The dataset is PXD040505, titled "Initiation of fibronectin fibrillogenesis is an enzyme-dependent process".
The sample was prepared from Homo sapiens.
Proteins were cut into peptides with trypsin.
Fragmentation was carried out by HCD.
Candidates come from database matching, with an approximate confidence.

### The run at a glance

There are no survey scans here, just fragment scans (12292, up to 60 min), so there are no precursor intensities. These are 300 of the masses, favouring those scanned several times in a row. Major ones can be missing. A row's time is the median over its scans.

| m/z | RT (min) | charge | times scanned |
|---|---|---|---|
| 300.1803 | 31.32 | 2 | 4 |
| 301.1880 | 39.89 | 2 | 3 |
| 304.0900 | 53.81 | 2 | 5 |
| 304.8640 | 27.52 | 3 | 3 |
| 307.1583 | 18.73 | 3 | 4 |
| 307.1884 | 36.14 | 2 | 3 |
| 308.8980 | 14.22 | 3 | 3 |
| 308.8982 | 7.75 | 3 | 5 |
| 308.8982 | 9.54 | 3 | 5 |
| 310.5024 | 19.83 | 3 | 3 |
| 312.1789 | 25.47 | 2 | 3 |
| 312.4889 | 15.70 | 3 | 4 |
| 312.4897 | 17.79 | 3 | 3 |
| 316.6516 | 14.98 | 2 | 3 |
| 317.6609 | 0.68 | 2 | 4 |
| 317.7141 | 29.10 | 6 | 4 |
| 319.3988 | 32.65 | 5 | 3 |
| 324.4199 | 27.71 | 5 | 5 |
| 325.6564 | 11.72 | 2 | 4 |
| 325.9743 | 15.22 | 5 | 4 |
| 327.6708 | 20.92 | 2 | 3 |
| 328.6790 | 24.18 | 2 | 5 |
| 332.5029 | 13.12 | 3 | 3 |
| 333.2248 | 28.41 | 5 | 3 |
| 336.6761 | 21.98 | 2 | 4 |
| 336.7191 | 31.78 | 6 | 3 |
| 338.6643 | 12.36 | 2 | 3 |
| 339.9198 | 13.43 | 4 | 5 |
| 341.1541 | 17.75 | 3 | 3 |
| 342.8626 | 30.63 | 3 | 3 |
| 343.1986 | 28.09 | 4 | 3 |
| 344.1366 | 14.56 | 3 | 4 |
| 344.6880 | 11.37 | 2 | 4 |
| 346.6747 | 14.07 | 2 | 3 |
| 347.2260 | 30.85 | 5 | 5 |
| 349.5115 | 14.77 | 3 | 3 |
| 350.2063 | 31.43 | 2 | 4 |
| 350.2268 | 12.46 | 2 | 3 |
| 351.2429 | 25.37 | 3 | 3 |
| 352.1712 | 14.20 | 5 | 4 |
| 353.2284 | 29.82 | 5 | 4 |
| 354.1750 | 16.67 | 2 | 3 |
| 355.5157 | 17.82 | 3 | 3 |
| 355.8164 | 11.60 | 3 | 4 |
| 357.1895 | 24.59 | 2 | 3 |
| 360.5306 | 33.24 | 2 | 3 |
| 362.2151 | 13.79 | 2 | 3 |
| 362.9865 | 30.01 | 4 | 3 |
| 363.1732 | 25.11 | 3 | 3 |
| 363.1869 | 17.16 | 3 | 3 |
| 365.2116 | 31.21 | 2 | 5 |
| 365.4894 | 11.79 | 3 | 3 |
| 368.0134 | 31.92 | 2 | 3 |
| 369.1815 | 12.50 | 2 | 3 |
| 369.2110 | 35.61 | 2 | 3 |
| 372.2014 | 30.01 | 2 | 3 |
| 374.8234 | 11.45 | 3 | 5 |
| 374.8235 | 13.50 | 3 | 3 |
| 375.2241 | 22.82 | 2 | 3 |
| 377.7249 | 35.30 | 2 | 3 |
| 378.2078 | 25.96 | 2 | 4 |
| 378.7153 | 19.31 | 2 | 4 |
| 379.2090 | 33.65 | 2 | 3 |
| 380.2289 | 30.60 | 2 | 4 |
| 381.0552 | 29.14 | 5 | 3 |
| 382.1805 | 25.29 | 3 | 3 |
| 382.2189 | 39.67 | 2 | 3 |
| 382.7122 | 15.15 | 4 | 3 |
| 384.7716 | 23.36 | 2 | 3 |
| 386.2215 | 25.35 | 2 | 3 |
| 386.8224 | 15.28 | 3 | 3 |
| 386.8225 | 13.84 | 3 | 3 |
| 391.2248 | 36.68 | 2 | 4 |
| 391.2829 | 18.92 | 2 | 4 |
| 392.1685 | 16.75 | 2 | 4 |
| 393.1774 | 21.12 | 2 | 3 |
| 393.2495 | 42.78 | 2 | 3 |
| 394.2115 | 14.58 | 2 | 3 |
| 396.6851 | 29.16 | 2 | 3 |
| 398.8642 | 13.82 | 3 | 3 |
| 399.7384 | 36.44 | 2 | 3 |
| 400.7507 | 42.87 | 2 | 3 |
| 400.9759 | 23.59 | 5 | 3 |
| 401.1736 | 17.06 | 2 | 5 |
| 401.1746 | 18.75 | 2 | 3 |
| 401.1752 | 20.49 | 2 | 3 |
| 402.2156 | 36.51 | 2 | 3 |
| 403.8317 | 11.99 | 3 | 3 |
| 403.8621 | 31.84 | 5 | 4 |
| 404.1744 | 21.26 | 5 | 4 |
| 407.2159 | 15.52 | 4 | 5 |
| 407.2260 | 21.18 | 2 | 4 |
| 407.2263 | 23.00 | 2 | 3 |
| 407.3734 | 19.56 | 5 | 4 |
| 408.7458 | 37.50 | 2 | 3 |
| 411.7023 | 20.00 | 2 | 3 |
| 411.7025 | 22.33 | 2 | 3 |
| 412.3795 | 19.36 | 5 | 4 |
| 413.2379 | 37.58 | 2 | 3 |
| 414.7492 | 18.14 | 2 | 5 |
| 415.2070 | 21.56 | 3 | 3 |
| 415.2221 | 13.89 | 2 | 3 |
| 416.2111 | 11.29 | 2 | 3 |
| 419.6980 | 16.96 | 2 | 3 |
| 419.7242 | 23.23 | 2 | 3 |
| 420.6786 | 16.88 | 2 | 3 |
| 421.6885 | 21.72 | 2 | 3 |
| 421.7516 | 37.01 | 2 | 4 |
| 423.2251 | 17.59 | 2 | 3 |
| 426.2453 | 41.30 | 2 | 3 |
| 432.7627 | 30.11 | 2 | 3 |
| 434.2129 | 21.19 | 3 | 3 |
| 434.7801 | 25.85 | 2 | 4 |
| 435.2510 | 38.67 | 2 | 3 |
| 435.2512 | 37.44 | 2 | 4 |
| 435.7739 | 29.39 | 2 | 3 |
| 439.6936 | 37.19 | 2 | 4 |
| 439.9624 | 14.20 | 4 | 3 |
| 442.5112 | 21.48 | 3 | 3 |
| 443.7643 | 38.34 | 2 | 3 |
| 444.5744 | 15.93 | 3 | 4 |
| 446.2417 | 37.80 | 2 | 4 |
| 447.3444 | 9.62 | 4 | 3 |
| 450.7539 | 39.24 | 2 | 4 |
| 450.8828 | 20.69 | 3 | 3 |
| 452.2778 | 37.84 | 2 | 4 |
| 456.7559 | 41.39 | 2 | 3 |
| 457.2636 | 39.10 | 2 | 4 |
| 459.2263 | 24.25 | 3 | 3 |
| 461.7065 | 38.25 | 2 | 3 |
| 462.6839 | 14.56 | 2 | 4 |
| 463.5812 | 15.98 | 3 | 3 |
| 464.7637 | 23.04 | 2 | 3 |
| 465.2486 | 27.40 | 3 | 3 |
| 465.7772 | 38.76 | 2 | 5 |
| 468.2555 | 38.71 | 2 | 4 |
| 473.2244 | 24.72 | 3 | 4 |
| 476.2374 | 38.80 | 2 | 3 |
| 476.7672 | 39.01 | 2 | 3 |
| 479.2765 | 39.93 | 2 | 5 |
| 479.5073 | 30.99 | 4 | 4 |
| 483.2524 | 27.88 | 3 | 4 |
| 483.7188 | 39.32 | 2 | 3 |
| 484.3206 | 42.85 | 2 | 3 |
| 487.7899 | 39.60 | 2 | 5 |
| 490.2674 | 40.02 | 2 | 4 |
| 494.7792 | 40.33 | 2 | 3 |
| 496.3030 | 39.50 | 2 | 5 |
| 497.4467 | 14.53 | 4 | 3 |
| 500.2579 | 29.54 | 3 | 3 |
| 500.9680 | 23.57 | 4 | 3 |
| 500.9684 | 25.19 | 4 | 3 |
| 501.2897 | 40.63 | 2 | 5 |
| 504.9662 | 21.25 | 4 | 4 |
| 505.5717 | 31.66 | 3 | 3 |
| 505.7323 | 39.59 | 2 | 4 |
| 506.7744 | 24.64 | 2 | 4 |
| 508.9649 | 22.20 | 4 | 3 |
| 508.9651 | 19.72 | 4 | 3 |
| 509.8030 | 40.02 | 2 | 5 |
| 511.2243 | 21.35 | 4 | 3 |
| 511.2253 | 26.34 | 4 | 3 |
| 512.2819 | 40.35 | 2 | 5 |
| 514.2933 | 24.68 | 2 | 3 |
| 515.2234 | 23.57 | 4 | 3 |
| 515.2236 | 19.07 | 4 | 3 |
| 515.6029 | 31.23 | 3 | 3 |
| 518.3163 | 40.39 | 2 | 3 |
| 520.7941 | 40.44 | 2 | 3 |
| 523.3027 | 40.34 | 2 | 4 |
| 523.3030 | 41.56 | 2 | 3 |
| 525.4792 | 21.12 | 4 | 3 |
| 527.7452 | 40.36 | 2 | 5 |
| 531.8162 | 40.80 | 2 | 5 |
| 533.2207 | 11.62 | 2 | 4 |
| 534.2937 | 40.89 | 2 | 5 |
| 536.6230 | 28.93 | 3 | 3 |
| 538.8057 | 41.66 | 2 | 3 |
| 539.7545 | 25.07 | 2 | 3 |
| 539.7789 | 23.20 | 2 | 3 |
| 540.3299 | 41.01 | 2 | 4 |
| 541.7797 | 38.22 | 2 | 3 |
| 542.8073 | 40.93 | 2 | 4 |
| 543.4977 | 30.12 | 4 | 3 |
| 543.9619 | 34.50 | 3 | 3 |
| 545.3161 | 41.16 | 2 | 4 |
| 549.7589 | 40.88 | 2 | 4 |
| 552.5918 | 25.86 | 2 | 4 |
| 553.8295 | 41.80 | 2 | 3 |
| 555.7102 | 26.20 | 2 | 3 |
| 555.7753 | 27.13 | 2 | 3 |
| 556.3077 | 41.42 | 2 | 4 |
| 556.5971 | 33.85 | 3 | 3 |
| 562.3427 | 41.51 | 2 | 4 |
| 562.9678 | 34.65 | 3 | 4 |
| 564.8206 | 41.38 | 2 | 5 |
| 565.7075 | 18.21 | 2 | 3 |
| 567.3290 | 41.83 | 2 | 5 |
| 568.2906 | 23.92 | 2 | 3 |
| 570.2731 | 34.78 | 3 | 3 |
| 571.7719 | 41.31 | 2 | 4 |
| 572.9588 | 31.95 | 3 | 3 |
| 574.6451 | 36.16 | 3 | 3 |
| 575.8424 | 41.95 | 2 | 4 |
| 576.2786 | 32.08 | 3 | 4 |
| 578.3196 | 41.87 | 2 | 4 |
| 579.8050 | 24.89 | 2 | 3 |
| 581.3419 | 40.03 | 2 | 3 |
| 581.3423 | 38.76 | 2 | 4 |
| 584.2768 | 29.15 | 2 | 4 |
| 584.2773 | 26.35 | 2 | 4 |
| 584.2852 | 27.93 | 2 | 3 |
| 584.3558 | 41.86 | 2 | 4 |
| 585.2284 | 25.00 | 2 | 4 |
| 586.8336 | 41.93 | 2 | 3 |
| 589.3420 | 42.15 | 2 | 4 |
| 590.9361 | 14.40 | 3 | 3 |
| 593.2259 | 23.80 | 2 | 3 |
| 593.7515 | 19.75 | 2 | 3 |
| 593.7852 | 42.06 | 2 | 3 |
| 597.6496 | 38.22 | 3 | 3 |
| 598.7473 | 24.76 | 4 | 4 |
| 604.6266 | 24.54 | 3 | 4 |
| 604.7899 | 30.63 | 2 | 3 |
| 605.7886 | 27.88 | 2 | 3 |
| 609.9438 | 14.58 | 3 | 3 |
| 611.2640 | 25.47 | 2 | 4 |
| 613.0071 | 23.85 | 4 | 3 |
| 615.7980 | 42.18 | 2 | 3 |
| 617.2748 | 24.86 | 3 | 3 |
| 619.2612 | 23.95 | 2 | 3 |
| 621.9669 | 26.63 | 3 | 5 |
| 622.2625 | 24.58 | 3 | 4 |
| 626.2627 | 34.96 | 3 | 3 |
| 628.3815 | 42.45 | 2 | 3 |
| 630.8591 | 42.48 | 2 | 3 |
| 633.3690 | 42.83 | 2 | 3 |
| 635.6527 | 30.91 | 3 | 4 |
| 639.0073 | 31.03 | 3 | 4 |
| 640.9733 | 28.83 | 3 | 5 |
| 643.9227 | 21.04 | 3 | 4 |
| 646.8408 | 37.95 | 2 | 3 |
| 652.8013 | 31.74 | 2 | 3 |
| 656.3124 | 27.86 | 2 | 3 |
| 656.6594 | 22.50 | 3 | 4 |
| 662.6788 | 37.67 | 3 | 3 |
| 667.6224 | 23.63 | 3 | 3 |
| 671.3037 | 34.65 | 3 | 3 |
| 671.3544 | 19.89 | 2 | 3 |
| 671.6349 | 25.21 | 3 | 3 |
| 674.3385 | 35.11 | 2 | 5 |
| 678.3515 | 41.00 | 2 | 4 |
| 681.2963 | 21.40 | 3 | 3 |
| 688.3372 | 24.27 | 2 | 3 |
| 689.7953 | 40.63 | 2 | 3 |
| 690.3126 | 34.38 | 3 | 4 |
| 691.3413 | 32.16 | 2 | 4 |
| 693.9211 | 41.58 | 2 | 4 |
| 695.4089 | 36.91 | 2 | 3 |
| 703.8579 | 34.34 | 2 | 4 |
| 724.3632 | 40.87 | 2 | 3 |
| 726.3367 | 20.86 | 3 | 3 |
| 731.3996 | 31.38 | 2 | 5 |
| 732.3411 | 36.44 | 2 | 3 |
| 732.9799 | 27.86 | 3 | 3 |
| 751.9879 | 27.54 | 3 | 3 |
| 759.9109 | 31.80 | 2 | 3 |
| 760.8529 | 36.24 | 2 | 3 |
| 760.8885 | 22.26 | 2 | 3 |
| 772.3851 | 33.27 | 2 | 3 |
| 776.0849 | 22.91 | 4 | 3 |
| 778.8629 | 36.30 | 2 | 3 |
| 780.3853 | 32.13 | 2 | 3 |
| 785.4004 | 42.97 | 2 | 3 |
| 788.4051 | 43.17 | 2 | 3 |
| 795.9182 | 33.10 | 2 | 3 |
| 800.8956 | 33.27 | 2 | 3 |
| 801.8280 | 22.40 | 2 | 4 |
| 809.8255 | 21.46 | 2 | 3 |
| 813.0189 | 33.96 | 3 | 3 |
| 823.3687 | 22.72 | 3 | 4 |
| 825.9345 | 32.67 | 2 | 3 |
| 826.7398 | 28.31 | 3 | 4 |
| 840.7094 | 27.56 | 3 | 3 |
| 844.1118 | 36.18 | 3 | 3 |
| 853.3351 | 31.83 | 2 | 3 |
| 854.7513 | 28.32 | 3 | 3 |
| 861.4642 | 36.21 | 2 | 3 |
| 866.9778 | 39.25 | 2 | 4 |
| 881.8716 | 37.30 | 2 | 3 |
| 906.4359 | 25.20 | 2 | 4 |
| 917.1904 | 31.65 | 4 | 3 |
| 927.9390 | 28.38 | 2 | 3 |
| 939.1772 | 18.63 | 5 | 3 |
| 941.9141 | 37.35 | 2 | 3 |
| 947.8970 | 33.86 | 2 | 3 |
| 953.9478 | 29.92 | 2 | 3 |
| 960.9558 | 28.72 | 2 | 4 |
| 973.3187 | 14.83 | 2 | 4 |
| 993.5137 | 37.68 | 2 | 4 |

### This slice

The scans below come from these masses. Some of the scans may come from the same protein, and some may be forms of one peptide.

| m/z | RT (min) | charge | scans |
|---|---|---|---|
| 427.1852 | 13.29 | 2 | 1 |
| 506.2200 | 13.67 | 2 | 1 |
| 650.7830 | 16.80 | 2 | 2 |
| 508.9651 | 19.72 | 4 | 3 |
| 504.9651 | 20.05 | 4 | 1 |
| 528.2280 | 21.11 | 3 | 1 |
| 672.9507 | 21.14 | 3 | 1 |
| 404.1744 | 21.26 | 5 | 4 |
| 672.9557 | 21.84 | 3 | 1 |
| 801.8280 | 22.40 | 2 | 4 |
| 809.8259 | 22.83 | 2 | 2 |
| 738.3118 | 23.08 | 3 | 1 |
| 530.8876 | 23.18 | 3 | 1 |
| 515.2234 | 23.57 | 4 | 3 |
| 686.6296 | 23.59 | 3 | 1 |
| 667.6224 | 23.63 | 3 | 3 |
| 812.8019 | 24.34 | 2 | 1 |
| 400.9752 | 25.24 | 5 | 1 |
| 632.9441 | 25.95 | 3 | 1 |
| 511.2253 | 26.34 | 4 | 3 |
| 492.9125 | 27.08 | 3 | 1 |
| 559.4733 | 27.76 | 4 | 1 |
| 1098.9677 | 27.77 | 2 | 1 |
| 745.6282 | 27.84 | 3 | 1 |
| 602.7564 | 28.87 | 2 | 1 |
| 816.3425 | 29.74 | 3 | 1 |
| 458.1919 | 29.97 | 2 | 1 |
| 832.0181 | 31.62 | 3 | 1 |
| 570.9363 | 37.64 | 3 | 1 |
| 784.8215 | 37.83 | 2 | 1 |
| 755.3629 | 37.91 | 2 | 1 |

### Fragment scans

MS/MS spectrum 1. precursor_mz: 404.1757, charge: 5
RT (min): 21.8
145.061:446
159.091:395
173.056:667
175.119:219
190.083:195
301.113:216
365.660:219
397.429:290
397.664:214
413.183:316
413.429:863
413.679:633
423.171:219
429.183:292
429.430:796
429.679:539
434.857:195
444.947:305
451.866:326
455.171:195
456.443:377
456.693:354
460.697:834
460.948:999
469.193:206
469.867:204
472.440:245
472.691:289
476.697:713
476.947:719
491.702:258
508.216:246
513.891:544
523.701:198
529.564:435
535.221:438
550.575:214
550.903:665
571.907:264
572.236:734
Proposed peptide: IGDQWDKQHDMGHM[Oxidation]M[Oxidation]R 0.35; or IGDQWDKQHDM[Oxidation]GHM[Oxidation]MR 0.30; or IGDQWDKQHDM[Oxidation]GHMM[Oxidation]R 0.25
The fragments leave the site open.
Explained peaks for the leading candidate: 159.091 -> imm W, 175.119 -> y1, 365.660 -> y6-CH4SO 2+, 397.664 -> y6 2+, 423.171 -> y7-CH4SO 2+, 434.857 -> y10 3+, 455.171 -> y7 2+, 469.193 -> y3, 491.702 -> y8-CH4SO 2+, 523.701 -> y8 2+, 535.221 -> y12 3+

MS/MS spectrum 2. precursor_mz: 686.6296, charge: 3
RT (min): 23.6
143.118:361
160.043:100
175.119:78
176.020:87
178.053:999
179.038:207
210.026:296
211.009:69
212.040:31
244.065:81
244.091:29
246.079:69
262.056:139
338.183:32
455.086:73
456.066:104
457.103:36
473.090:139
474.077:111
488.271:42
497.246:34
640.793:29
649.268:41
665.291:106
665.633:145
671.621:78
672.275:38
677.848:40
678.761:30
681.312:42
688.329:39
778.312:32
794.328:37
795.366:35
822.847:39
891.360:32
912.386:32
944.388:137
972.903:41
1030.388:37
Proposed peptide: IGDQWDK[Carbamidomethyl]QHDM[Oxidation]GHMMR 0.10; or IGDQWD[Carbamidomethyl]KQHDM[Oxidation]GHMMR 0.10; or IGDQWDKQH[Carbamidomethyl]DM[Oxidation]GHMMR 0.05
The fragments leave the site open.
Explained peaks for the leading candidate: 143.118 -> a2, 175.119 -> y1, 640.793 -> b10 2+, 778.312 -> y6, 822.847 -> y12 2+, 912.386 -> y14-CH4SO 2+, 944.388 -> y14 2+, 972.903 -> y15 2+, 1030.388 -> y8

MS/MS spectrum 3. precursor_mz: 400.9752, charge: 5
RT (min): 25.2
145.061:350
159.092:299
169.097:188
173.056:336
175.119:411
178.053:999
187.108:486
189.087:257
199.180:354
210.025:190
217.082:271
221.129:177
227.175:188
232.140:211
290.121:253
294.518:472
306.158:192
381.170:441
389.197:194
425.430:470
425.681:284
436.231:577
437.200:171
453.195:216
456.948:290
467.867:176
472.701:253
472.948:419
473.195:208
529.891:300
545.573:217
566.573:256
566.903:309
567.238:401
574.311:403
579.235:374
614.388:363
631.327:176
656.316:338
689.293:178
Proposed peptide: IGDQWDKQHDM[Oxidation]GHMMR 0.25; or IGDQWDKQHDMGHM[Oxidation]MR 0.05; or IGDQW[Oxidation]DKQHDMGHMMR 0.05
The fragments leave the site open.
Explained peaks for the leading candidate: 159.092 -> imm W, 175.119 -> y1, 306.158 -> y2, 437.200 -> y3, 467.867 -> y11 3+, 529.891 -> y12 3+

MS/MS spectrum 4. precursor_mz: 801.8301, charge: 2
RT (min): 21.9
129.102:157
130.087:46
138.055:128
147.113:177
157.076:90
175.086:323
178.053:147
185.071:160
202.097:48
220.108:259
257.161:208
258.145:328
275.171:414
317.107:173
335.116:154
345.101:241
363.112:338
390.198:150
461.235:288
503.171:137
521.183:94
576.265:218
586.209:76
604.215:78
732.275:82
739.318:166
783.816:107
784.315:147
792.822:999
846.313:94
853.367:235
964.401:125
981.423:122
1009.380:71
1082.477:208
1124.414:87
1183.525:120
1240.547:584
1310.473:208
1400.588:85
Proposed peptide: W[Oxidation]C[Carbamidomethyl]GTTQNYDADQK 0.90
Explained peaks: 129.102 -> y1-H2O, 130.087 -> y1-NH3, 147.113 -> y1, 175.086 -> a1, 257.161 -> y2-H2O, 258.145 -> y2-NH3, 275.171 -> y2, 335.116 -> a2, 345.101 -> b2-H2O, 363.112 -> b2, 390.198 -> y3, 461.235 -> y4, 503.171 -> b4-H2O, 521.183 -> b4, 576.265 -> y5, 604.215 -> b5-H2O, 732.275 -> b6-H2O, 739.318 -> y6, 792.822 -> precursor-H2O 2+, 846.313 -> b7-H2O, 853.367 -> y7, 964.401 -> y8-NH3, 981.423 -> y8, 1009.380 -> b8-H2O, 1082.477 -> y9, 1124.414 -> b9-H2O, 1183.525 -> y10, 1240.547 -> y11, 1310.473 -> b11-H2O, 1400.588 -> y12

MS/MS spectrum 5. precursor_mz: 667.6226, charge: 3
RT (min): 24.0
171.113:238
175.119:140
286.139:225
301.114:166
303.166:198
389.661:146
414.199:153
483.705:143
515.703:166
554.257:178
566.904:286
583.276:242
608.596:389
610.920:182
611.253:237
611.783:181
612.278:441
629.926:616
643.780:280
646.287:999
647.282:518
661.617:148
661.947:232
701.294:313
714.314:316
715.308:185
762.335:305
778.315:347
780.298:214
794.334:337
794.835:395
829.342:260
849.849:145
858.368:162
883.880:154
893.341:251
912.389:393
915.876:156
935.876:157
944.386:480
Proposed peptide: IGDQWDKQHDMGHM[Oxidation]MR 0.50; or IGDQWDKQHDMGHMM[Oxidation]R 0.45
The fragments leave the site open.
Explained peaks for the leading candidate: 171.113 -> b2, 175.119 -> y1, 286.139 -> b3, 301.114 -> int. GDQ, 389.661 -> y6 2+, 414.199 -> b4, 483.705 -> y8-CH4SO 2+, 515.703 -> y8 2+, 583.276 -> y5-CH4SO, 610.920 -> y14 3+, 611.253 -> y14 3+ isotope, 611.783 -> y10-CH4SO 2+, 612.278 -> b10 2+, 629.926 -> y15 3+, 643.780 -> y10 2+, 646.287 -> precursor-CH4SO 3+, 661.617 -> precursor-H2O 3+, 661.947 -> precursor-NH3 3+, 701.294 -> y11 2+, 714.314 -> y6-CH4SO, 715.308 -> b6, 762.335 -> y12-CH4SO 2+, 778.315 -> y6, 794.334 -> y12 2+, 794.835 -> y12 2+ isotope, 829.342 -> y7-CH4SO, 849.849 -> y13-NH3 2+, 858.368 -> y13 2+, 883.880 -> y14-CH4SO 2+, 893.341 -> y7, 912.389 -> y15-CH4SO 2+, 915.876 -> y14 2+, 935.876 -> y15-NH3 2+, 944.386 -> y15 2+

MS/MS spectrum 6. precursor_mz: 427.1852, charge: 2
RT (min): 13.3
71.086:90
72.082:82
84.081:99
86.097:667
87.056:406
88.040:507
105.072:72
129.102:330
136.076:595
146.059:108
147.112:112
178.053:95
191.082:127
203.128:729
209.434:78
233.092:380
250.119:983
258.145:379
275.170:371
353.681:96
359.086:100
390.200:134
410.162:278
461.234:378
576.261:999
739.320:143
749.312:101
Compared with scan 4, this peptide measures about 749.29 Da lighter. The peaks in common include that scan's y1, y2, y3, y4, y5 and y6.
Proposed peptide: NYDADQK 0.99
Explained peaks: 84.081 -> imm K-NH3, 87.056 -> a1, 88.040 -> imm D, 129.102 -> y1-H2O, 136.076 -> imm Y, 147.112 -> y1, 250.119 -> a2, 258.145 -> y2-NH3, 275.170 -> y2, 390.200 -> y3, 461.234 -> y4, 576.261 -> y5, 739.320 -> y6

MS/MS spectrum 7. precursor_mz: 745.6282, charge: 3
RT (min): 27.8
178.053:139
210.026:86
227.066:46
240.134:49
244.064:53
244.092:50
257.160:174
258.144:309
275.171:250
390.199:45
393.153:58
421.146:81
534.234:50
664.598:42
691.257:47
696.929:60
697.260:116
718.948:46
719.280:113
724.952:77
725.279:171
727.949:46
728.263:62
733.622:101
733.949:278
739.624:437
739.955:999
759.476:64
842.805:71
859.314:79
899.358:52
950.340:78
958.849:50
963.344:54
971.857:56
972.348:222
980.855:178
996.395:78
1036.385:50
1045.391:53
Proposed peptide: QDGHLWC[Carbamidomethyl]STTSNYEQDQK + a calcium ion in place of two protons (+37.947 Da) (site open) 0.40
Explained peaks: 227.066 -> b2-NH3, 244.092 -> b2, 257.160 -> y2-H2O, 258.144 -> y2-NH3, 275.171 -> y2, 390.199 -> y3, 421.146 -> b4-NH3, 534.234 -> b5-NH3, 664.598 -> y16 3+, 739.624 -> precursor-H2O 3+, 739.955 -> precursor-NH3 3+, 859.314 -> b14 2+, 899.358 -> y14 2+, 971.857 -> b16-H2O 2+, 972.348 -> b16-NH3 2+, 980.855 -> b16 2+, 996.395 -> y16 2+, 1045.391 -> y17-NH3 2+

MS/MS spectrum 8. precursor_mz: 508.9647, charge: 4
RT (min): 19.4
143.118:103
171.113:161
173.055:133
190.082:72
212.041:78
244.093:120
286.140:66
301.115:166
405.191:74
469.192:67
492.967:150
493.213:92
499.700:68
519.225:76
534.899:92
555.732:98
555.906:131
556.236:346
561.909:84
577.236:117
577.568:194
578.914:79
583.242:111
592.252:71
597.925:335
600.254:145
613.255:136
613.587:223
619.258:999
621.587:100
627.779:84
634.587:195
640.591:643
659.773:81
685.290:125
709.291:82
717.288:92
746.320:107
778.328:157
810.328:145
Proposed peptide: IGDQWDKQHDM[Oxidation]GHM[Dioxidation]MR 0.20; or IGDQWDKQHDM[Oxidation]GHMM[Dioxidation]R 0.15
The fragments leave the site open.
Explained peaks for the leading candidate: 143.118 -> a2, 171.113 -> b2, 286.140 -> b3, 301.115 -> int. GDQ, 469.192 -> y3, 492.967 -> precursor-CH4SO 4+, 493.213 -> precursor-CH4SO 4+ isotope, 583.242 -> y13 3+, 621.587 -> y14 3+, 627.779 -> y10-CH4SO 2+, 640.591 -> y15 3+, 659.773 -> y10 2+, 685.290 -> y11-CH4SO 2+, 717.288 -> y11 2+, 778.328 -> y12-CH4SO 2+, 810.328 -> y12 2+

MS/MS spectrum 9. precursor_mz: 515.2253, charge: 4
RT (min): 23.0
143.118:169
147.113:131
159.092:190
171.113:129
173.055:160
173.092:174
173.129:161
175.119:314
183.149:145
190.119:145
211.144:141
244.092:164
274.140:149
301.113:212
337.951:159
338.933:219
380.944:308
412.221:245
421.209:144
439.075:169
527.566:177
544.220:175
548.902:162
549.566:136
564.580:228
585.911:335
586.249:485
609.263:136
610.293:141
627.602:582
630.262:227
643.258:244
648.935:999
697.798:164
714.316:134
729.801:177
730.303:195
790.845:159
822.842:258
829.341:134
Proposed peptide: IGDQWDKQHDM[Oxidation]GH[Carbamidomethyl]MMR 0.15; or IGDQWDKQH[Carbamidomethyl]DM[Oxidation]GHMMR 0.10
The fragments leave the site open.
Explained peaks for the leading candidate: 143.118 -> a2, 159.092 -> imm W, 171.113 -> b2, 175.119 -> y1, 301.113 -> int. GDQ, 544.220 -> y8 2+, 548.902 -> y12 3+, 648.935 -> y15 3+, 714.316 -> b12 2+, 729.801 -> y11 2+, 730.303 -> y11 2+ isotope, 790.845 -> y12-CH4SO 2+, 822.842 -> y12 2+

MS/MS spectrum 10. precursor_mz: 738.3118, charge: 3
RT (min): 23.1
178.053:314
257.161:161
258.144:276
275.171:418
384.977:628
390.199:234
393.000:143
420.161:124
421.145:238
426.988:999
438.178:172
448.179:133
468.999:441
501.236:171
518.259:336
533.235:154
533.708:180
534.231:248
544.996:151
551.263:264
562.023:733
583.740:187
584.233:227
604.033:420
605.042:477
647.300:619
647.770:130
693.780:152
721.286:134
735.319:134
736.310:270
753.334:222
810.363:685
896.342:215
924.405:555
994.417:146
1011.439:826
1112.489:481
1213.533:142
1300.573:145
Proposed peptide: QDGHLW[Oxidation]C[Carbamidomethyl]STTSNYEQDQK 0.90
Explained peaks: 257.161 -> y2-H2O, 258.144 -> y2-NH3, 275.171 -> y2, 390.199 -> y3, 420.161 -> b4-H2O, 421.145 -> b4-NH3, 438.178 -> b4, 448.179 -> b7-H2O 2+, 501.236 -> y4-NH3, 518.259 -> y4, 534.231 -> b5-NH3, 551.263 -> b5, 647.300 -> y5, 693.780 -> b12-NH3 2+, 735.319 -> b6-H2O, 736.310 -> b6-NH3, 753.334 -> b6, 810.363 -> y6, 896.342 -> b7-NH3, 924.405 -> y7, 994.417 -> y8-NH3, 1011.439 -> y8, 1112.489 -> y9, 1213.533 -> y10, 1300.573 -> y11

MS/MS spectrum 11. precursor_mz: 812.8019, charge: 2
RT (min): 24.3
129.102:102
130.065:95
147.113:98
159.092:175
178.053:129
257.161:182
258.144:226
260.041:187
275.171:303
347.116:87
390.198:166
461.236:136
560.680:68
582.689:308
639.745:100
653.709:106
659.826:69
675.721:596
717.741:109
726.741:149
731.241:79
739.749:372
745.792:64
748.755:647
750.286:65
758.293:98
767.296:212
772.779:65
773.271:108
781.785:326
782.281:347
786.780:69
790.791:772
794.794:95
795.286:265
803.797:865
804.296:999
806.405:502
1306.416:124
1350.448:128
Proposed peptide: WC[Carbamidomethyl]GTTQNYDADQK plus a calcium ion in place of two protons (+37.947 Da), site not determined 0.40
Explained peaks: 129.102 -> y1-H2O, 147.113 -> y1, 159.092 -> imm W, 257.161 -> y2-H2O, 258.144 -> y2-NH3, 275.171 -> y2, 347.116 -> b2, 390.198 -> y3, 461.236 -> y4, 639.745 -> y11 2+, 803.797 -> precursor-H2O 2+, 804.296 -> precursor-NH3 2+, 1350.448 -> b11

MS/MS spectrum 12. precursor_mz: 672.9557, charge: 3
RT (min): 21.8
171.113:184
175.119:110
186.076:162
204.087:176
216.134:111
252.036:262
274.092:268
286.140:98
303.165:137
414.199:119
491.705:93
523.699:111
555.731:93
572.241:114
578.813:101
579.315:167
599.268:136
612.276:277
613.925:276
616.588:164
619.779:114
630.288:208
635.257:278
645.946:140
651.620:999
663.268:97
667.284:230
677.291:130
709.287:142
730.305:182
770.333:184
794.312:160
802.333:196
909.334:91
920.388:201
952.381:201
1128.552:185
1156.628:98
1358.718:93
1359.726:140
Proposed peptide: IGDQWDKQHDMGHM[Oxidation]M[Oxidation]R 0.90
Explained peaks: 171.113 -> b2, 175.119 -> y1, 286.140 -> b3, 414.199 -> b4, 491.705 -> y8-CH4SO 2+, 523.699 -> y8 2+, 599.268 -> y5-CH4SO, 612.276 -> b10 2+, 635.257 -> y15 3+, 651.620 -> precursor-CH4SO 3+, 663.268 -> y5, 667.284 -> precursor-NH3 3+, 677.291 -> y11-CH4SO 2+, 709.287 -> y11 2+, 770.333 -> y12-CH4SO 2+, 794.312 -> y6, 802.333 -> y12 2+, 909.334 -> y7, 920.388 -> y15-CH4SO 2+, 952.381 -> y15 2+

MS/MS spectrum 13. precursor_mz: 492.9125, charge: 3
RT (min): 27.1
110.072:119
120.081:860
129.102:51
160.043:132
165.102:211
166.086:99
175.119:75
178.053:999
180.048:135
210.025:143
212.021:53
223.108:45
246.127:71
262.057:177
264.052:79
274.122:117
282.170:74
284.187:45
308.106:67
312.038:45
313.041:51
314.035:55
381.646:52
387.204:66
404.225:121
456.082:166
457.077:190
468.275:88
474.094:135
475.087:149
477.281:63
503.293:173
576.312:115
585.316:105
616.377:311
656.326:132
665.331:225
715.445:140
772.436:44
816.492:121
Proposed peptide: FC[Carbamidomethyl]TDHTVLVQTR 0.99
Explained peaks: 110.072 -> imm H, 120.081 -> imm F, 175.119 -> y1, 308.106 -> b2, 381.646 -> b6 2+, 404.225 -> y3, 468.275 -> y8-H2O 2+, 477.281 -> y8 2+, 503.293 -> y4, 576.312 -> y10-H2O 2+, 585.316 -> y10 2+, 616.377 -> y5, 656.326 -> y11-H2O 2+, 665.331 -> y11 2+, 715.445 -> y6, 816.492 -> y7

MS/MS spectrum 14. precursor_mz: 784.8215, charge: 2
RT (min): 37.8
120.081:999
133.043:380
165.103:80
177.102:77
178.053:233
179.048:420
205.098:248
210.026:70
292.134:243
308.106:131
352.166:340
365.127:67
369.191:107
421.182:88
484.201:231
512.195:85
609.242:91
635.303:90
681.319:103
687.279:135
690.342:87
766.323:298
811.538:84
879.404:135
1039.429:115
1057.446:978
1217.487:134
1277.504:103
Proposed peptide: FGFC[Carbamidomethyl]PMAAHEEIC[Carbamidomethyl] 0.99
Explained peaks: 120.081 -> imm F, 133.043 -> imm C(cam), 177.102 -> a2, 179.048 -> y1, 205.098 -> b2, 292.134 -> y2, 308.106 -> int. FC[Carbamidomethyl], 352.166 -> b3, 365.127 -> int. GFC[Carbamidomethyl], 421.182 -> y3, 484.201 -> a4, 512.195 -> b4, 609.242 -> b5, 687.279 -> y5, 1039.429 -> y9-H2O, 1057.446 -> y9, 1217.487 -> y10, 1277.504 -> b11

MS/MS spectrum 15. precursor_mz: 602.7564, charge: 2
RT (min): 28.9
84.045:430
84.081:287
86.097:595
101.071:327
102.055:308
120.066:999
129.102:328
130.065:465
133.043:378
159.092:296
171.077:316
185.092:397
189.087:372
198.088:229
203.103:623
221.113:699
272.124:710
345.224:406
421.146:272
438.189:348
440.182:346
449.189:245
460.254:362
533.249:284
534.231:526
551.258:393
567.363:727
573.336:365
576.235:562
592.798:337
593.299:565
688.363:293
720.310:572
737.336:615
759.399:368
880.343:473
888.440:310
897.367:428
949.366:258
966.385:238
Proposed peptide: QDGHLWC[Carbamidomethyl]STT 0.99
Explained peaks: 84.045 -> imm Q-NH3, 86.097 -> imm L/I, 101.071 -> a1, 102.055 -> y1-H2O, 120.066 -> y1, 133.043 -> imm C(cam), 159.092 -> imm W, 171.077 -> int. ST-H2O, 189.087 -> int. ST, 203.103 -> y2-H2O, 221.113 -> y2, 421.146 -> b4-NH3, 440.182 -> b7-H2O 2+, 449.189 -> b7 2+, 533.249 -> b5-H2O, 534.231 -> b5-NH3, 551.258 -> b5, 720.310 -> b6-NH3, 737.336 -> b6, 880.343 -> b7-NH3, 897.367 -> b7, 966.385 -> b8-H2O

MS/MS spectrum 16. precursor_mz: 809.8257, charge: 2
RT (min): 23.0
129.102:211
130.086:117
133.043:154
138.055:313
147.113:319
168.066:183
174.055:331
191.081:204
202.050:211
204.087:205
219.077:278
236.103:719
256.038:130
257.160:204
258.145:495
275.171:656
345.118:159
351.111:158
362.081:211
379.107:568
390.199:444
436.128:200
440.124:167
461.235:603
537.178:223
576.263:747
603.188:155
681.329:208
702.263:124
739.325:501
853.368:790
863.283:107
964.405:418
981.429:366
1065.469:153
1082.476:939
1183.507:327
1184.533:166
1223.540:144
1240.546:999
Against scan 4, this peptide measures about 15.99 Da heavier. Recurring here: scan 4's y3, y4, y5, y6, y7, y8, y9 and y11. Shifted by that mass: scan 4's b2 to 379.107, b4 to 537.178.
Proposed peptide: W[Dioxidation]C[Carbamidomethyl]GTTQNYDADQK 0.90
Explained peaks: 129.102 -> y1-H2O, 130.086 -> y1-NH3, 133.043 -> imm C(cam), 147.113 -> y1, 191.081 -> a1, 257.160 -> y2-H2O, 258.145 -> y2-NH3, 275.171 -> y2, 351.111 -> a2, 379.107 -> b2, 390.199 -> y3, 436.128 -> b3, 461.235 -> y4, 537.178 -> b4, 576.263 -> y5, 739.325 -> y6, 853.368 -> y7, 964.405 -> y8-NH3, 981.429 -> y8, 1082.476 -> y9, 1240.546 -> y11

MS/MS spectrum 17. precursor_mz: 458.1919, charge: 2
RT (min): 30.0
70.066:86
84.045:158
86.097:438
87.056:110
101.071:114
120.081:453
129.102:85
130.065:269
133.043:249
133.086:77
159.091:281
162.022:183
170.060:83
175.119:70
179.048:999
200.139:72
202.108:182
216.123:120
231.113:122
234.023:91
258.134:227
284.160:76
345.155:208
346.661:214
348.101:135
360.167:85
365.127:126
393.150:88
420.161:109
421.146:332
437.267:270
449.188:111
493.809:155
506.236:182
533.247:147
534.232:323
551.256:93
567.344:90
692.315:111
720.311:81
Proposed peptide: QDGHLWC[Carbamidomethyl] 0.30
Explained peaks: 84.045 -> imm Q-NH3, 86.097 -> imm L/I, 101.071 -> a1, 133.043 -> imm C(cam), 159.091 -> imm W, 179.048 -> y1, 360.167 -> b6-H2O 2+, 365.127 -> y2, 420.161 -> b4-H2O, 421.146 -> b4-NH3, 449.188 -> precursor-H2O 2+, 533.247 -> b5-H2O, 534.232 -> b5-NH3, 551.256 -> b5, 720.311 -> b6-NH3

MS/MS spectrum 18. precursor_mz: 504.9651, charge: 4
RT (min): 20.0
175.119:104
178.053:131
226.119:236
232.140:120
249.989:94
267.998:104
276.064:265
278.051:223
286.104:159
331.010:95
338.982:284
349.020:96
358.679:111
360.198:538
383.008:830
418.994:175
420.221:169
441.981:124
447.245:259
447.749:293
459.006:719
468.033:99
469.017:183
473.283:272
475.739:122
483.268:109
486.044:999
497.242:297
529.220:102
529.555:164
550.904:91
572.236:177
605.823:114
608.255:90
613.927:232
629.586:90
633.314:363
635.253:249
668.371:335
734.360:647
Proposed peptide: no confident match

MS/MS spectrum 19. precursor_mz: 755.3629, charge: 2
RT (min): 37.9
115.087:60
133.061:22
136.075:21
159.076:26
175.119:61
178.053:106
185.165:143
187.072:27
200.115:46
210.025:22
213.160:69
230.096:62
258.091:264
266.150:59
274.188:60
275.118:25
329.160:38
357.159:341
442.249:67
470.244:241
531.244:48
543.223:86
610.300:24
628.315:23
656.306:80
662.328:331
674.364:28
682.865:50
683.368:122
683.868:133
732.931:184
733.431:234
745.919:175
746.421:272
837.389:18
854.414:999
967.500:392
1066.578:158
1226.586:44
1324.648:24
Proposed peptide: GEPC[Carbamidomethyl]VLPFTYNGR 0.99
Explained peaks: 136.075 -> imm Y, 159.076 -> a2, 175.119 -> y1, 185.165 -> int. VL-CO, 187.072 -> b2, 213.160 -> int. VL, 230.096 -> int. PC[Carbamidomethyl]-CO, 258.091 -> int. PC[Carbamidomethyl], 329.160 -> y3-NH3, 357.159 -> int. PC[Carbamidomethyl]V, 470.244 -> int. PC[Carbamidomethyl]VL, 543.223 -> b5, 610.300 -> y5, 628.315 -> a6, 656.306 -> b6, 662.328 -> y11 2+, 837.389 -> y7-NH3, 854.414 -> y7, 967.500 -> y8, 1066.578 -> y9, 1226.586 -> y10

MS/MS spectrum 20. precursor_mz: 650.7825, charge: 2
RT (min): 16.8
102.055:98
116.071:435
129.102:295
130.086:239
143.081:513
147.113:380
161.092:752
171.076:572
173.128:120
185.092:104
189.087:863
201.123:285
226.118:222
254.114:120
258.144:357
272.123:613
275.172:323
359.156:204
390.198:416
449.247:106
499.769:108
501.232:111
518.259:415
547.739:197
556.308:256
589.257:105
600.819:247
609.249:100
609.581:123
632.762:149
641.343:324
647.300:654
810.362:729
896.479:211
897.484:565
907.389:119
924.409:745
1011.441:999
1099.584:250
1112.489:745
Relative to scan 10, the neutral mass is about 912.36 Da lighter. Recurring here: that scan's y2, y3, y4, y5, y6, y7, y8 and y9.
Proposed peptide: STTSNYEQDQK 0.99
Explained peaks: 102.055 -> imm E, 129.102 -> y1-H2O, 130.086 -> y1-NH3, 147.113 -> y1, 161.092 -> a2, 171.076 -> b2-H2O, 189.087 -> b2, 258.144 -> y2-NH3, 272.123 -> b3-H2O, 275.172 -> y2, 359.156 -> b4-H2O, 390.198 -> y3, 501.232 -> y4-NH3, 518.259 -> y4, 547.739 -> y9-H2O 2+, 647.300 -> y5, 810.362 -> y6, 907.389 -> y7-NH3, 924.409 -> y7, 1011.441 -> y8, 1112.489 -> y9

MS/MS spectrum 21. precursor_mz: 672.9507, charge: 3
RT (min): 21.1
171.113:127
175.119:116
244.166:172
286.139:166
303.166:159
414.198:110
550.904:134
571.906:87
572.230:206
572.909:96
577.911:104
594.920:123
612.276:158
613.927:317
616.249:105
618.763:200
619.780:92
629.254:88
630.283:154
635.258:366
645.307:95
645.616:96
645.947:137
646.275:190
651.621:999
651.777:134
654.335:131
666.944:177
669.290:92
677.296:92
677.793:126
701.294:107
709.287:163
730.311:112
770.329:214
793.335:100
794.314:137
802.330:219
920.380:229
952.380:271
Proposed peptide: IGDQWDKQHDMGHM[Oxidation]M[Oxidation]R 0.45; or IGDQWDKQHDM[Oxidation]GHM[Oxidation]MR 0.25; or IGDQWDKQHDM[Oxidation]GHMM[Oxidation]R 0.25
The fragments leave the site open.
Explained peaks for the leading candidate: 171.113 -> b2, 175.119 -> y1, 286.139 -> b3, 414.198 -> b4, 577.911 -> y13 3+, 612.276 -> b10 2+, 616.249 -> y14 3+, 619.780 -> y10-CH4SO 2+, 635.258 -> y15 3+, 651.621 -> precursor-CH4SO 3+, 651.777 -> y10 2+, 666.944 -> precursor-H2O 3+, 669.290 -> b11-NH3 2+, 677.296 -> y11-CH4SO 2+, 677.793 -> b11 2+, 709.287 -> y11 2+, 730.311 -> y6-CH4SO, 770.329 -> y12-CH4SO 2+, 793.335 -> y12-H2O 2+, 794.314 -> y6, 802.330 -> y12 2+, 920.380 -> y15-CH4SO 2+, 952.380 -> y15 2+

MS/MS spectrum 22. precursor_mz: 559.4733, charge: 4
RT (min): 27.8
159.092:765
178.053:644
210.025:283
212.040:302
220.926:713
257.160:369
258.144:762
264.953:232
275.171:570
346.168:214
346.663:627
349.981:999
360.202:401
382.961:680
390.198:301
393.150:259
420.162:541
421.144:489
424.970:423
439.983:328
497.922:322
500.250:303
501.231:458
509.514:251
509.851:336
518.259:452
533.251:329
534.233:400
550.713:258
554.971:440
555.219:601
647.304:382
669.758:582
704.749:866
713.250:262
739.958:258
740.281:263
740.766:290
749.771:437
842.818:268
Proposed peptide: none found

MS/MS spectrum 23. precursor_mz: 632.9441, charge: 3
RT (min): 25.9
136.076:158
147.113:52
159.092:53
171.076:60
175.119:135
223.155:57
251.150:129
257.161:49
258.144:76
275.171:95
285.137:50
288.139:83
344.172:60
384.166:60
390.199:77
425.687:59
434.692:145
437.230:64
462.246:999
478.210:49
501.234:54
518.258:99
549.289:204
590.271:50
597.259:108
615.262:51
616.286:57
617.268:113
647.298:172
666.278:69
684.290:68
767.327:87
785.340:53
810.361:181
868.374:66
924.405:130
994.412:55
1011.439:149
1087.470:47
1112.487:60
Relative to scan 20, this peptide measures about 596.26 Da heavier. The peaks in common include that scan's y2, y3, y4, y5, y6, y7, y8 and y9. Moved by the same mass: scan 20's b2 to 785.340 (b6 here).
Proposed peptide: HLWC[Carbamidomethyl]STTSNYEQDQK 0.99
Explained peaks: 136.076 -> imm Y, 147.113 -> y1, 159.092 -> imm W, 223.155 -> a2, 251.150 -> b2, 257.161 -> y2-H2O, 258.144 -> y2-NH3, 275.171 -> y2, 384.166 -> b6-H2O 2+, 390.199 -> y3, 434.692 -> b7-H2O 2+, 437.230 -> b3, 478.210 -> b8-H2O 2+, 501.234 -> y4-NH3, 518.258 -> y4, 597.259 -> b4, 647.298 -> y5, 666.278 -> b5-H2O, 684.290 -> b5, 767.327 -> b6-H2O, 785.340 -> b6, 810.361 -> y6, 868.374 -> b7-H2O, 924.405 -> y7, 994.412 -> y8-NH3, 1011.439 -> y8, 1087.470 -> b9, 1112.487 -> y9

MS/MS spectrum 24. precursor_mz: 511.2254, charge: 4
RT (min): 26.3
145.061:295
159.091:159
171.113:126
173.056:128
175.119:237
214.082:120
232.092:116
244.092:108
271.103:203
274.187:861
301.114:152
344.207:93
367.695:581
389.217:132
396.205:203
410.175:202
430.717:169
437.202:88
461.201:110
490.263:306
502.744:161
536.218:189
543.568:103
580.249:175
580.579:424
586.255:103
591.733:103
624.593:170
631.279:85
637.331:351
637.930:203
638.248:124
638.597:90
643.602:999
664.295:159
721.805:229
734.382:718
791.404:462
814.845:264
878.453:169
Relative to scan 12, this peptide measures about 25.03 Da heavier. Recurring here: that scan's b2 and y1. Shifted by that mass, divided by the ion's charge: that scan's y8 2+ to 536.218, y11 2+ to 721.805, y12 2+ to 814.845, y15 3+ to 643.602.
Proposed peptide: IGDQWDKQHDMGH[Carbamidomethyl]MMR 0.50; or IGDQWDKQHDM[Carbamidomethyl]GHMMR 0.15; or IGDQWDKQH[Carbamidomethyl]DMGHMMR 0.05
The fragments leave the site open.
Explained peaks for the leading candidate: 159.091 -> imm W, 171.113 -> b2, 175.119 -> y1, 301.114 -> int. GDQ, 410.175 -> y6 2+, 437.202 -> y3, 536.218 -> y8 2+, 543.568 -> y12 3+, 586.255 -> y13 3+, 591.733 -> y9-NH3 2+, 624.593 -> y14 3+, 631.279 -> y4, 643.602 -> y15 3+, 664.295 -> y10 2+, 721.805 -> y11 2+, 814.845 -> y12 2+

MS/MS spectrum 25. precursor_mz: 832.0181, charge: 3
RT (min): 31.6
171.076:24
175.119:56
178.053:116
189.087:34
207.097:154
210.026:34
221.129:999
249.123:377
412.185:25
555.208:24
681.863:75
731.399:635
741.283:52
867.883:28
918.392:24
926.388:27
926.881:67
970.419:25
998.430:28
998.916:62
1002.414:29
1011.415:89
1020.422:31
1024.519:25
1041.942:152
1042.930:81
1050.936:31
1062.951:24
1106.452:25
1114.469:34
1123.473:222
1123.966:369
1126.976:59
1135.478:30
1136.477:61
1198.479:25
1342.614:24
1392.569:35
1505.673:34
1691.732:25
Proposed peptide: TFYSC[Carbamidomethyl]TTEGRQDGHLWC[Carbamidomethyl]STTS 0.90
Explained peaks: 189.087 -> y2-H2O, 207.097 -> y2, 221.129 -> a2, 249.123 -> b2, 412.185 -> b3, 555.208 -> y5, 741.283 -> y6, 867.883 -> y15 2+, 918.392 -> y16 2+, 970.419 -> b16 2+, 998.430 -> y17 2+, 1041.942 -> y18 2+, 1114.469 -> y19-H2O 2+, 1123.473 -> y19 2+, 1123.966 -> y19 2+ isotope, 1135.478 -> b19-H2O 2+

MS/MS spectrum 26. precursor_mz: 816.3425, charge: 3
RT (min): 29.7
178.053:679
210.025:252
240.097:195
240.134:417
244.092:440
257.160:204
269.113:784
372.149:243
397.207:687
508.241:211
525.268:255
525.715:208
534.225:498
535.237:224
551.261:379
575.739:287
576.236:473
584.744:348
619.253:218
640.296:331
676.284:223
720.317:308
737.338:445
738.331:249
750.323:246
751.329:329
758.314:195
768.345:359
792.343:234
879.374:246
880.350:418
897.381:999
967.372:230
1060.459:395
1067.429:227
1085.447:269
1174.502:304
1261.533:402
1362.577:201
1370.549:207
Relative to scan 15, the neutral mass is about 1242.51 Da heavier. Shared peaks include that scan's b5 and b6. Shifted by that mass: scan 15's y1 to 1362.577 (y11 here).
Proposed peptide: QDGHLWC[Carbamidomethyl]STTSNYEQDQKYS 0.99
Explained peaks: 244.092 -> b2, 257.160 -> int. QK, 269.113 -> y2, 372.149 -> int. QDQ, 397.207 -> y3, 508.241 -> y4-NH3, 525.268 -> y4, 534.225 -> b5-NH3, 551.261 -> b5, 584.744 -> b10-H2O 2+, 640.296 -> y5, 720.317 -> b6-NH3, 737.338 -> b6, 751.329 -> y6-NH3, 768.345 -> y6, 880.350 -> b7-NH3, 967.372 -> b8-NH3, 1060.459 -> y8, 1067.429 -> b9-H2O, 1085.447 -> b9, 1174.502 -> y9, 1261.533 -> y10, 1362.577 -> y11, 1370.549 -> b12-NH3

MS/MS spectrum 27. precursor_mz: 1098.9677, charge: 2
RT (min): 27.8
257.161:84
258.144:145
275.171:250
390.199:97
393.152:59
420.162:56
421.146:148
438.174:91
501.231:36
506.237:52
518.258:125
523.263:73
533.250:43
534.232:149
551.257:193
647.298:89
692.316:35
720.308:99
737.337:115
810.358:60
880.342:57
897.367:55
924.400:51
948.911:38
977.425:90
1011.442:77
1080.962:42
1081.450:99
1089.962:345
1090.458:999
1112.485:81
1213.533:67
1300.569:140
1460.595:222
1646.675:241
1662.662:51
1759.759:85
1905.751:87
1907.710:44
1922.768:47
Relative to scan 10, the neutral mass is about 15.99 Da lighter. The peaks in common include scan 10's y4, y5, y6, y7, y8, y9, y10 and y11. Shifted by that mass: scan 10's b6 to 737.337.
Proposed peptide: QDGHLWC[Carbamidomethyl]STTSNYEQDQK 0.99
Explained peaks: 257.161 -> y2-H2O, 258.144 -> y2-NH3, 275.171 -> y2, 390.199 -> y3, 420.162 -> b4-H2O, 421.146 -> b4-NH3, 438.174 -> b4, 501.231 -> y4-NH3, 518.258 -> y4, 523.263 -> a5, 533.250 -> b5-H2O, 534.232 -> b5-NH3, 551.257 -> b5, 647.298 -> y5, 720.308 -> b6-NH3, 737.337 -> b6, 810.358 -> y6, 880.342 -> b7-NH3, 897.367 -> b7, 924.400 -> y7, 948.911 -> y15 2+, 977.425 -> y16 2+, 1011.442 -> y8, 1089.962 -> precursor-H2O 2+, 1090.458 -> precursor-NH3 2+, 1112.485 -> y9, 1213.533 -> y10, 1300.569 -> y11, 1460.595 -> y12, 1646.675 -> y13, 1662.662 -> b14-NH3, 1759.759 -> y14, 1905.751 -> b16-NH3, 1922.768 -> b16

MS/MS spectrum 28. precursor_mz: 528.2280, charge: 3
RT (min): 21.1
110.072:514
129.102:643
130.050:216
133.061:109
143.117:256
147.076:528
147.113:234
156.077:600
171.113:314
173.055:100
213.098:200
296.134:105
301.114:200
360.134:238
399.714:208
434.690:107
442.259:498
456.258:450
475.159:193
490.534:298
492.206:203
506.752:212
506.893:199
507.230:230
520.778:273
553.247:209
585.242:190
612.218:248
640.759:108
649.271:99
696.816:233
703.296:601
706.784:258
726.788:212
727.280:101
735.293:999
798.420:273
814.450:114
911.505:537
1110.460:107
Relative to scan 12, the neutral mass is about 434.18 Da lighter. Recurring here: that scan's b2. Shifted by that mass, divided by the ion's charge: scan 12's y6 to 360.134 (y3 here), y7 to 475.159 (y4 here), y11 2+ to 492.206 (y8 2+ here), y12 2+ to 585.242 (y9 2+ here), y15 2+ to 735.293 (y12 2+ here).
Proposed peptide: IGDQWDKQHDM[Oxidation]GH 0.99
Explained peaks: 110.072 -> imm H, 143.117 -> a2, 156.077 -> y1, 171.113 -> b2, 173.055 -> int. GD, 213.098 -> y2, 296.134 -> y3-CH4SO, 301.114 -> int. GDQ, 360.134 -> y3, 434.690 -> y7 2+, 475.159 -> y4, 490.534 -> y12 3+, 492.206 -> y8 2+, 506.893 -> precursor-CH4SO 3+, 507.230 -> precursor-CH4SO 3+ isotope, 553.247 -> y9-CH4SO 2+, 585.242 -> y9 2+, 612.218 -> y5, 640.759 -> y10-NH3 2+, 649.271 -> y10 2+, 703.296 -> y12-CH4SO 2+, 706.784 -> y11 2+, 726.788 -> y12-NH3 2+, 735.293 -> y12 2+

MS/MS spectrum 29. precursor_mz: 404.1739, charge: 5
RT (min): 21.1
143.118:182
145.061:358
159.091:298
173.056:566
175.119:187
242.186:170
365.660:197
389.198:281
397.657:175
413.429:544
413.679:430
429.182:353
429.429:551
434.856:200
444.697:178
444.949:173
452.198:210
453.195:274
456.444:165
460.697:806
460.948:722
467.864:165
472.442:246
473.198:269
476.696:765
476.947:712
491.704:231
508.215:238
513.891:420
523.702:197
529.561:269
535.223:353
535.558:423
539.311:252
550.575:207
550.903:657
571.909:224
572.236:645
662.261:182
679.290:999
Proposed peptide: IGDQWDKQHDM[Oxidation]GHM[Oxidation]MR 0.45; or IGDQWDKQHDM[Oxidation]GHMM[Oxidation]R 0.40
The fragments leave the site open.
Explained peaks for the leading candidate: 143.118 -> a2, 159.091 -> imm W, 175.119 -> y1, 365.660 -> y6-CH4SO 2+, 389.198 -> y3-CH4SO, 397.657 -> y6 2+, 434.856 -> y10 3+, 453.195 -> y3, 473.198 -> y11 3+, 491.704 -> y8-CH4SO 2+, 523.702 -> y8 2+, 535.223 -> y12 3+, 535.558 -> y12 3+ isotope

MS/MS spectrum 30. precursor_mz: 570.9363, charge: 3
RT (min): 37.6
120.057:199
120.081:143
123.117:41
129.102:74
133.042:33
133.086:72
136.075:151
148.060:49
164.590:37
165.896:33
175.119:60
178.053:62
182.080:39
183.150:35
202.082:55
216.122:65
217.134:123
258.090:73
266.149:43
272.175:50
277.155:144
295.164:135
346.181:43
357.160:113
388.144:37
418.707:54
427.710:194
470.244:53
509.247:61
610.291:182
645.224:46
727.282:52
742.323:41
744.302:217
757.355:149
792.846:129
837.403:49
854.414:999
Against scan 19, the neutral mass is about 201.08 Da heavier. The peaks in common include scan 19's y1, y5 and y7. Shifted by that mass: that scan's b2 to 388.144 (b4 here), b5 to 744.302 (b7 here).
Proposed peptide: SNGEPC[Carbamidomethyl]VLPFTYNGR 0.99
Explained peaks: 120.081 -> imm F, 133.042 -> imm C(cam), 136.075 -> imm Y, 175.119 -> y1, 202.082 -> b2, 258.090 -> int. PC[Carbamidomethyl], 346.181 -> y3, 357.160 -> int. PC[Carbamidomethyl]V, 388.144 -> b4, 418.707 -> y7-H2O 2+, 427.710 -> y7 2+, 470.244 -> int. PC[Carbamidomethyl]VL, 509.247 -> y4, 610.291 -> y5, 645.224 -> b6, 727.282 -> b7-NH3, 744.302 -> b7, 757.355 -> y6, 837.403 -> y7-NH3, 854.414 -> y7

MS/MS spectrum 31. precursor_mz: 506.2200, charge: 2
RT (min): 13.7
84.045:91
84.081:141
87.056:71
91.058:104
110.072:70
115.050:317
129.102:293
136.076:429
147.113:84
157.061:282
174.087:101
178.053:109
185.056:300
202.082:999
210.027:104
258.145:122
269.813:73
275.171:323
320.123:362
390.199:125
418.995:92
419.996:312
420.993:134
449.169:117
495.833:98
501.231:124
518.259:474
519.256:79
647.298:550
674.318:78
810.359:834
Compared with scan 20, the neutral mass is about 289.12 Da lighter. Recurring here: scan 20's y1, y2, y3, y4, y5 and y6.
Proposed peptide: SNYEQDQK 0.99
Explained peaks: 84.045 -> imm E-H2O, 84.081 -> imm K-NH3, 87.056 -> imm N, 129.102 -> y1-H2O, 136.076 -> imm Y, 147.113 -> y1, 174.087 -> a2, 185.056 -> b2-NH3, 202.082 -> b2, 258.145 -> y2-NH3, 275.171 -> y2, 390.199 -> y3, 501.231 -> y4-NH3, 518.259 -> y4, 647.298 -> y5, 810.359 -> y6

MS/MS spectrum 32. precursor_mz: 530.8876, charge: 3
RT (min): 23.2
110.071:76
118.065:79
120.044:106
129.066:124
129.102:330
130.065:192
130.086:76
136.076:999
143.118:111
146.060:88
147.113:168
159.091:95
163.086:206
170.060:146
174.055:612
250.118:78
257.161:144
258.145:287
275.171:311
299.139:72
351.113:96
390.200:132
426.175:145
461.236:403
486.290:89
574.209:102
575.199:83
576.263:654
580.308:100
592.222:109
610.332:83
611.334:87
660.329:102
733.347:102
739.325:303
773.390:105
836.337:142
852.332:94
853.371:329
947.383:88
Against scan 4, this peptide measures about 12.00 Da lighter. The peaks in common include that scan's y1, y2, y3, y4, y5, y6 and y7. Moved by the same mass: that scan's b2 to 351.113.
Proposed peptide: W[Trp->Kynurenin]C[Carbamidomethyl]GTTQNYDADQK 0.90
Explained peaks: 129.102 -> y1-H2O, 130.086 -> y1-NH3, 136.076 -> imm Y, 147.113 -> y1, 159.091 -> imm W, 163.086 -> a1, 257.161 -> y2-H2O, 258.145 -> y2-NH3, 275.171 -> y2, 351.113 -> b2, 390.200 -> y3, 461.236 -> y4, 576.263 -> y5, 592.222 -> b5-H2O, 739.325 -> y6, 836.337 -> y7-NH3, 852.332 -> b7, 853.371 -> y7

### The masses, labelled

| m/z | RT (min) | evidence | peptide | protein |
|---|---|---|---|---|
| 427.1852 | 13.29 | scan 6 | NYDADQK | FN1 |
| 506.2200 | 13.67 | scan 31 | SNYEQDQK | FN1 |
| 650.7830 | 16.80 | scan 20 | STTSNYEQDQK | FN1 |
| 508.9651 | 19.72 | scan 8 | IGDQWDKQHDM[Oxidation]GHM[Dioxidation]MR (only a guess) | FN1, if the peptide is right |
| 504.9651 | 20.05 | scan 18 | not assigned | - |
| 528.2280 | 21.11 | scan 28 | IGDQWDKQHDM[Oxidation]GH | FN1 |
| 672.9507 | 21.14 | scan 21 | IGDQWDKQHDMGHM[Oxidation]M[Oxidation]R (site uncertain) | FN1 |
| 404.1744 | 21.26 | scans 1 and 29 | IGDQWDKQHDM[Oxidation]GHM[Oxidation]MR (site uncertain) | FN1 |
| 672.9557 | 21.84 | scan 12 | IGDQWDKQHDMGHM[Oxidation]M[Oxidation]R | FN1 |
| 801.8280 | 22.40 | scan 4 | W[Oxidation]C[Carbamidomethyl]GTTQNYDADQK | FN1 |
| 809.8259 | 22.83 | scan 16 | W[Dioxidation]C[Carbamidomethyl]GTTQNYDADQK | FN1 |
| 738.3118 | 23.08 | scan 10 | QDGHLW[Oxidation]C[Carbamidomethyl]STTSNYEQDQK | FN1 |
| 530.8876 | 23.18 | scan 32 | W[Trp->Kynurenin]C[Carbamidomethyl]GTTQNYDADQK | FN1 |
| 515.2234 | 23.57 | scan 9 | IGDQWDKQHDM[Oxidation]GH[Carbamidomethyl]MMR (only a guess) | FN1, if the peptide is right |
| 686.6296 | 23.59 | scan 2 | IGDQWDK[Carbamidomethyl]QHDM[Oxidation]GHMMR (only a guess) | FN1, if the peptide is right |
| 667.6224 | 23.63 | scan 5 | IGDQWDKQHDMGHM[Oxidation]MR (site uncertain) | FN1 |
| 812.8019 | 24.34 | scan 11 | WC[Carbamidomethyl]GTTQNYDADQK + a calcium ion in place of two protons (+37.947 Da) (site open) (only a guess) | FN1, if the peptide is right |
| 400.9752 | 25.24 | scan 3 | IGDQWDKQHDM[Oxidation]GHMMR (only a guess) | FN1, if the peptide is right |
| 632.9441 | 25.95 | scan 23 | HLWC[Carbamidomethyl]STTSNYEQDQK | FN1 |
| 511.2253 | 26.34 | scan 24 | IGDQWDKQHDMGH[Carbamidomethyl]MMR (uncertain) | FN1, if the peptide is right |
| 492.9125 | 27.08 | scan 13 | FC[Carbamidomethyl]TDHTVLVQTR | FN1 |
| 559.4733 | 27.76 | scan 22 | not assigned | - |
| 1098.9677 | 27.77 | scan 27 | QDGHLWC[Carbamidomethyl]STTSNYEQDQK | FN1 |
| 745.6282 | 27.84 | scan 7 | QDGHLWC[Carbamidomethyl]STTSNYEQDQK, carrying a calcium ion in place of two protons (+37.947 Da) at an undetermined site (only a guess) | FN1, if the peptide is right |
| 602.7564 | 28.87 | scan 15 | QDGHLWC[Carbamidomethyl]STT | FN1 |
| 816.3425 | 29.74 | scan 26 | QDGHLWC[Carbamidomethyl]STTSNYEQDQKYS | FN1 |
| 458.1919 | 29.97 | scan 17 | QDGHLWC[Carbamidomethyl] (only a guess) | FN1, if the peptide is right |
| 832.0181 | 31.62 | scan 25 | TFYSC[Carbamidomethyl]TTEGRQDGHLWC[Carbamidomethyl]STTS | FN1 |
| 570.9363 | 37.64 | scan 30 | SNGEPC[Carbamidomethyl]VLPFTYNGR | FN1 |
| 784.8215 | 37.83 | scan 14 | FGFC[Carbamidomethyl]PMAAHEEIC[Carbamidomethyl] | FN1 |
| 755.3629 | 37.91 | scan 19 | GEPC[Carbamidomethyl]VLPFTYNGR | FN1 |

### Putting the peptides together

- Scans 1, 4, 5, 6, 10, 12, 13, 14, 15, 16, 19, 20, 21, 23, 25, 26, 27, 28, 29, 30, 31 and 32: 15 peptides of Fibronectin (FN1, P02751). These scans cover residues 355-411, 445-470 and 480-495 of its 2477 residues. Scans 2, 3, 7, 8, 9, 11, 17 and 24 may belong here too.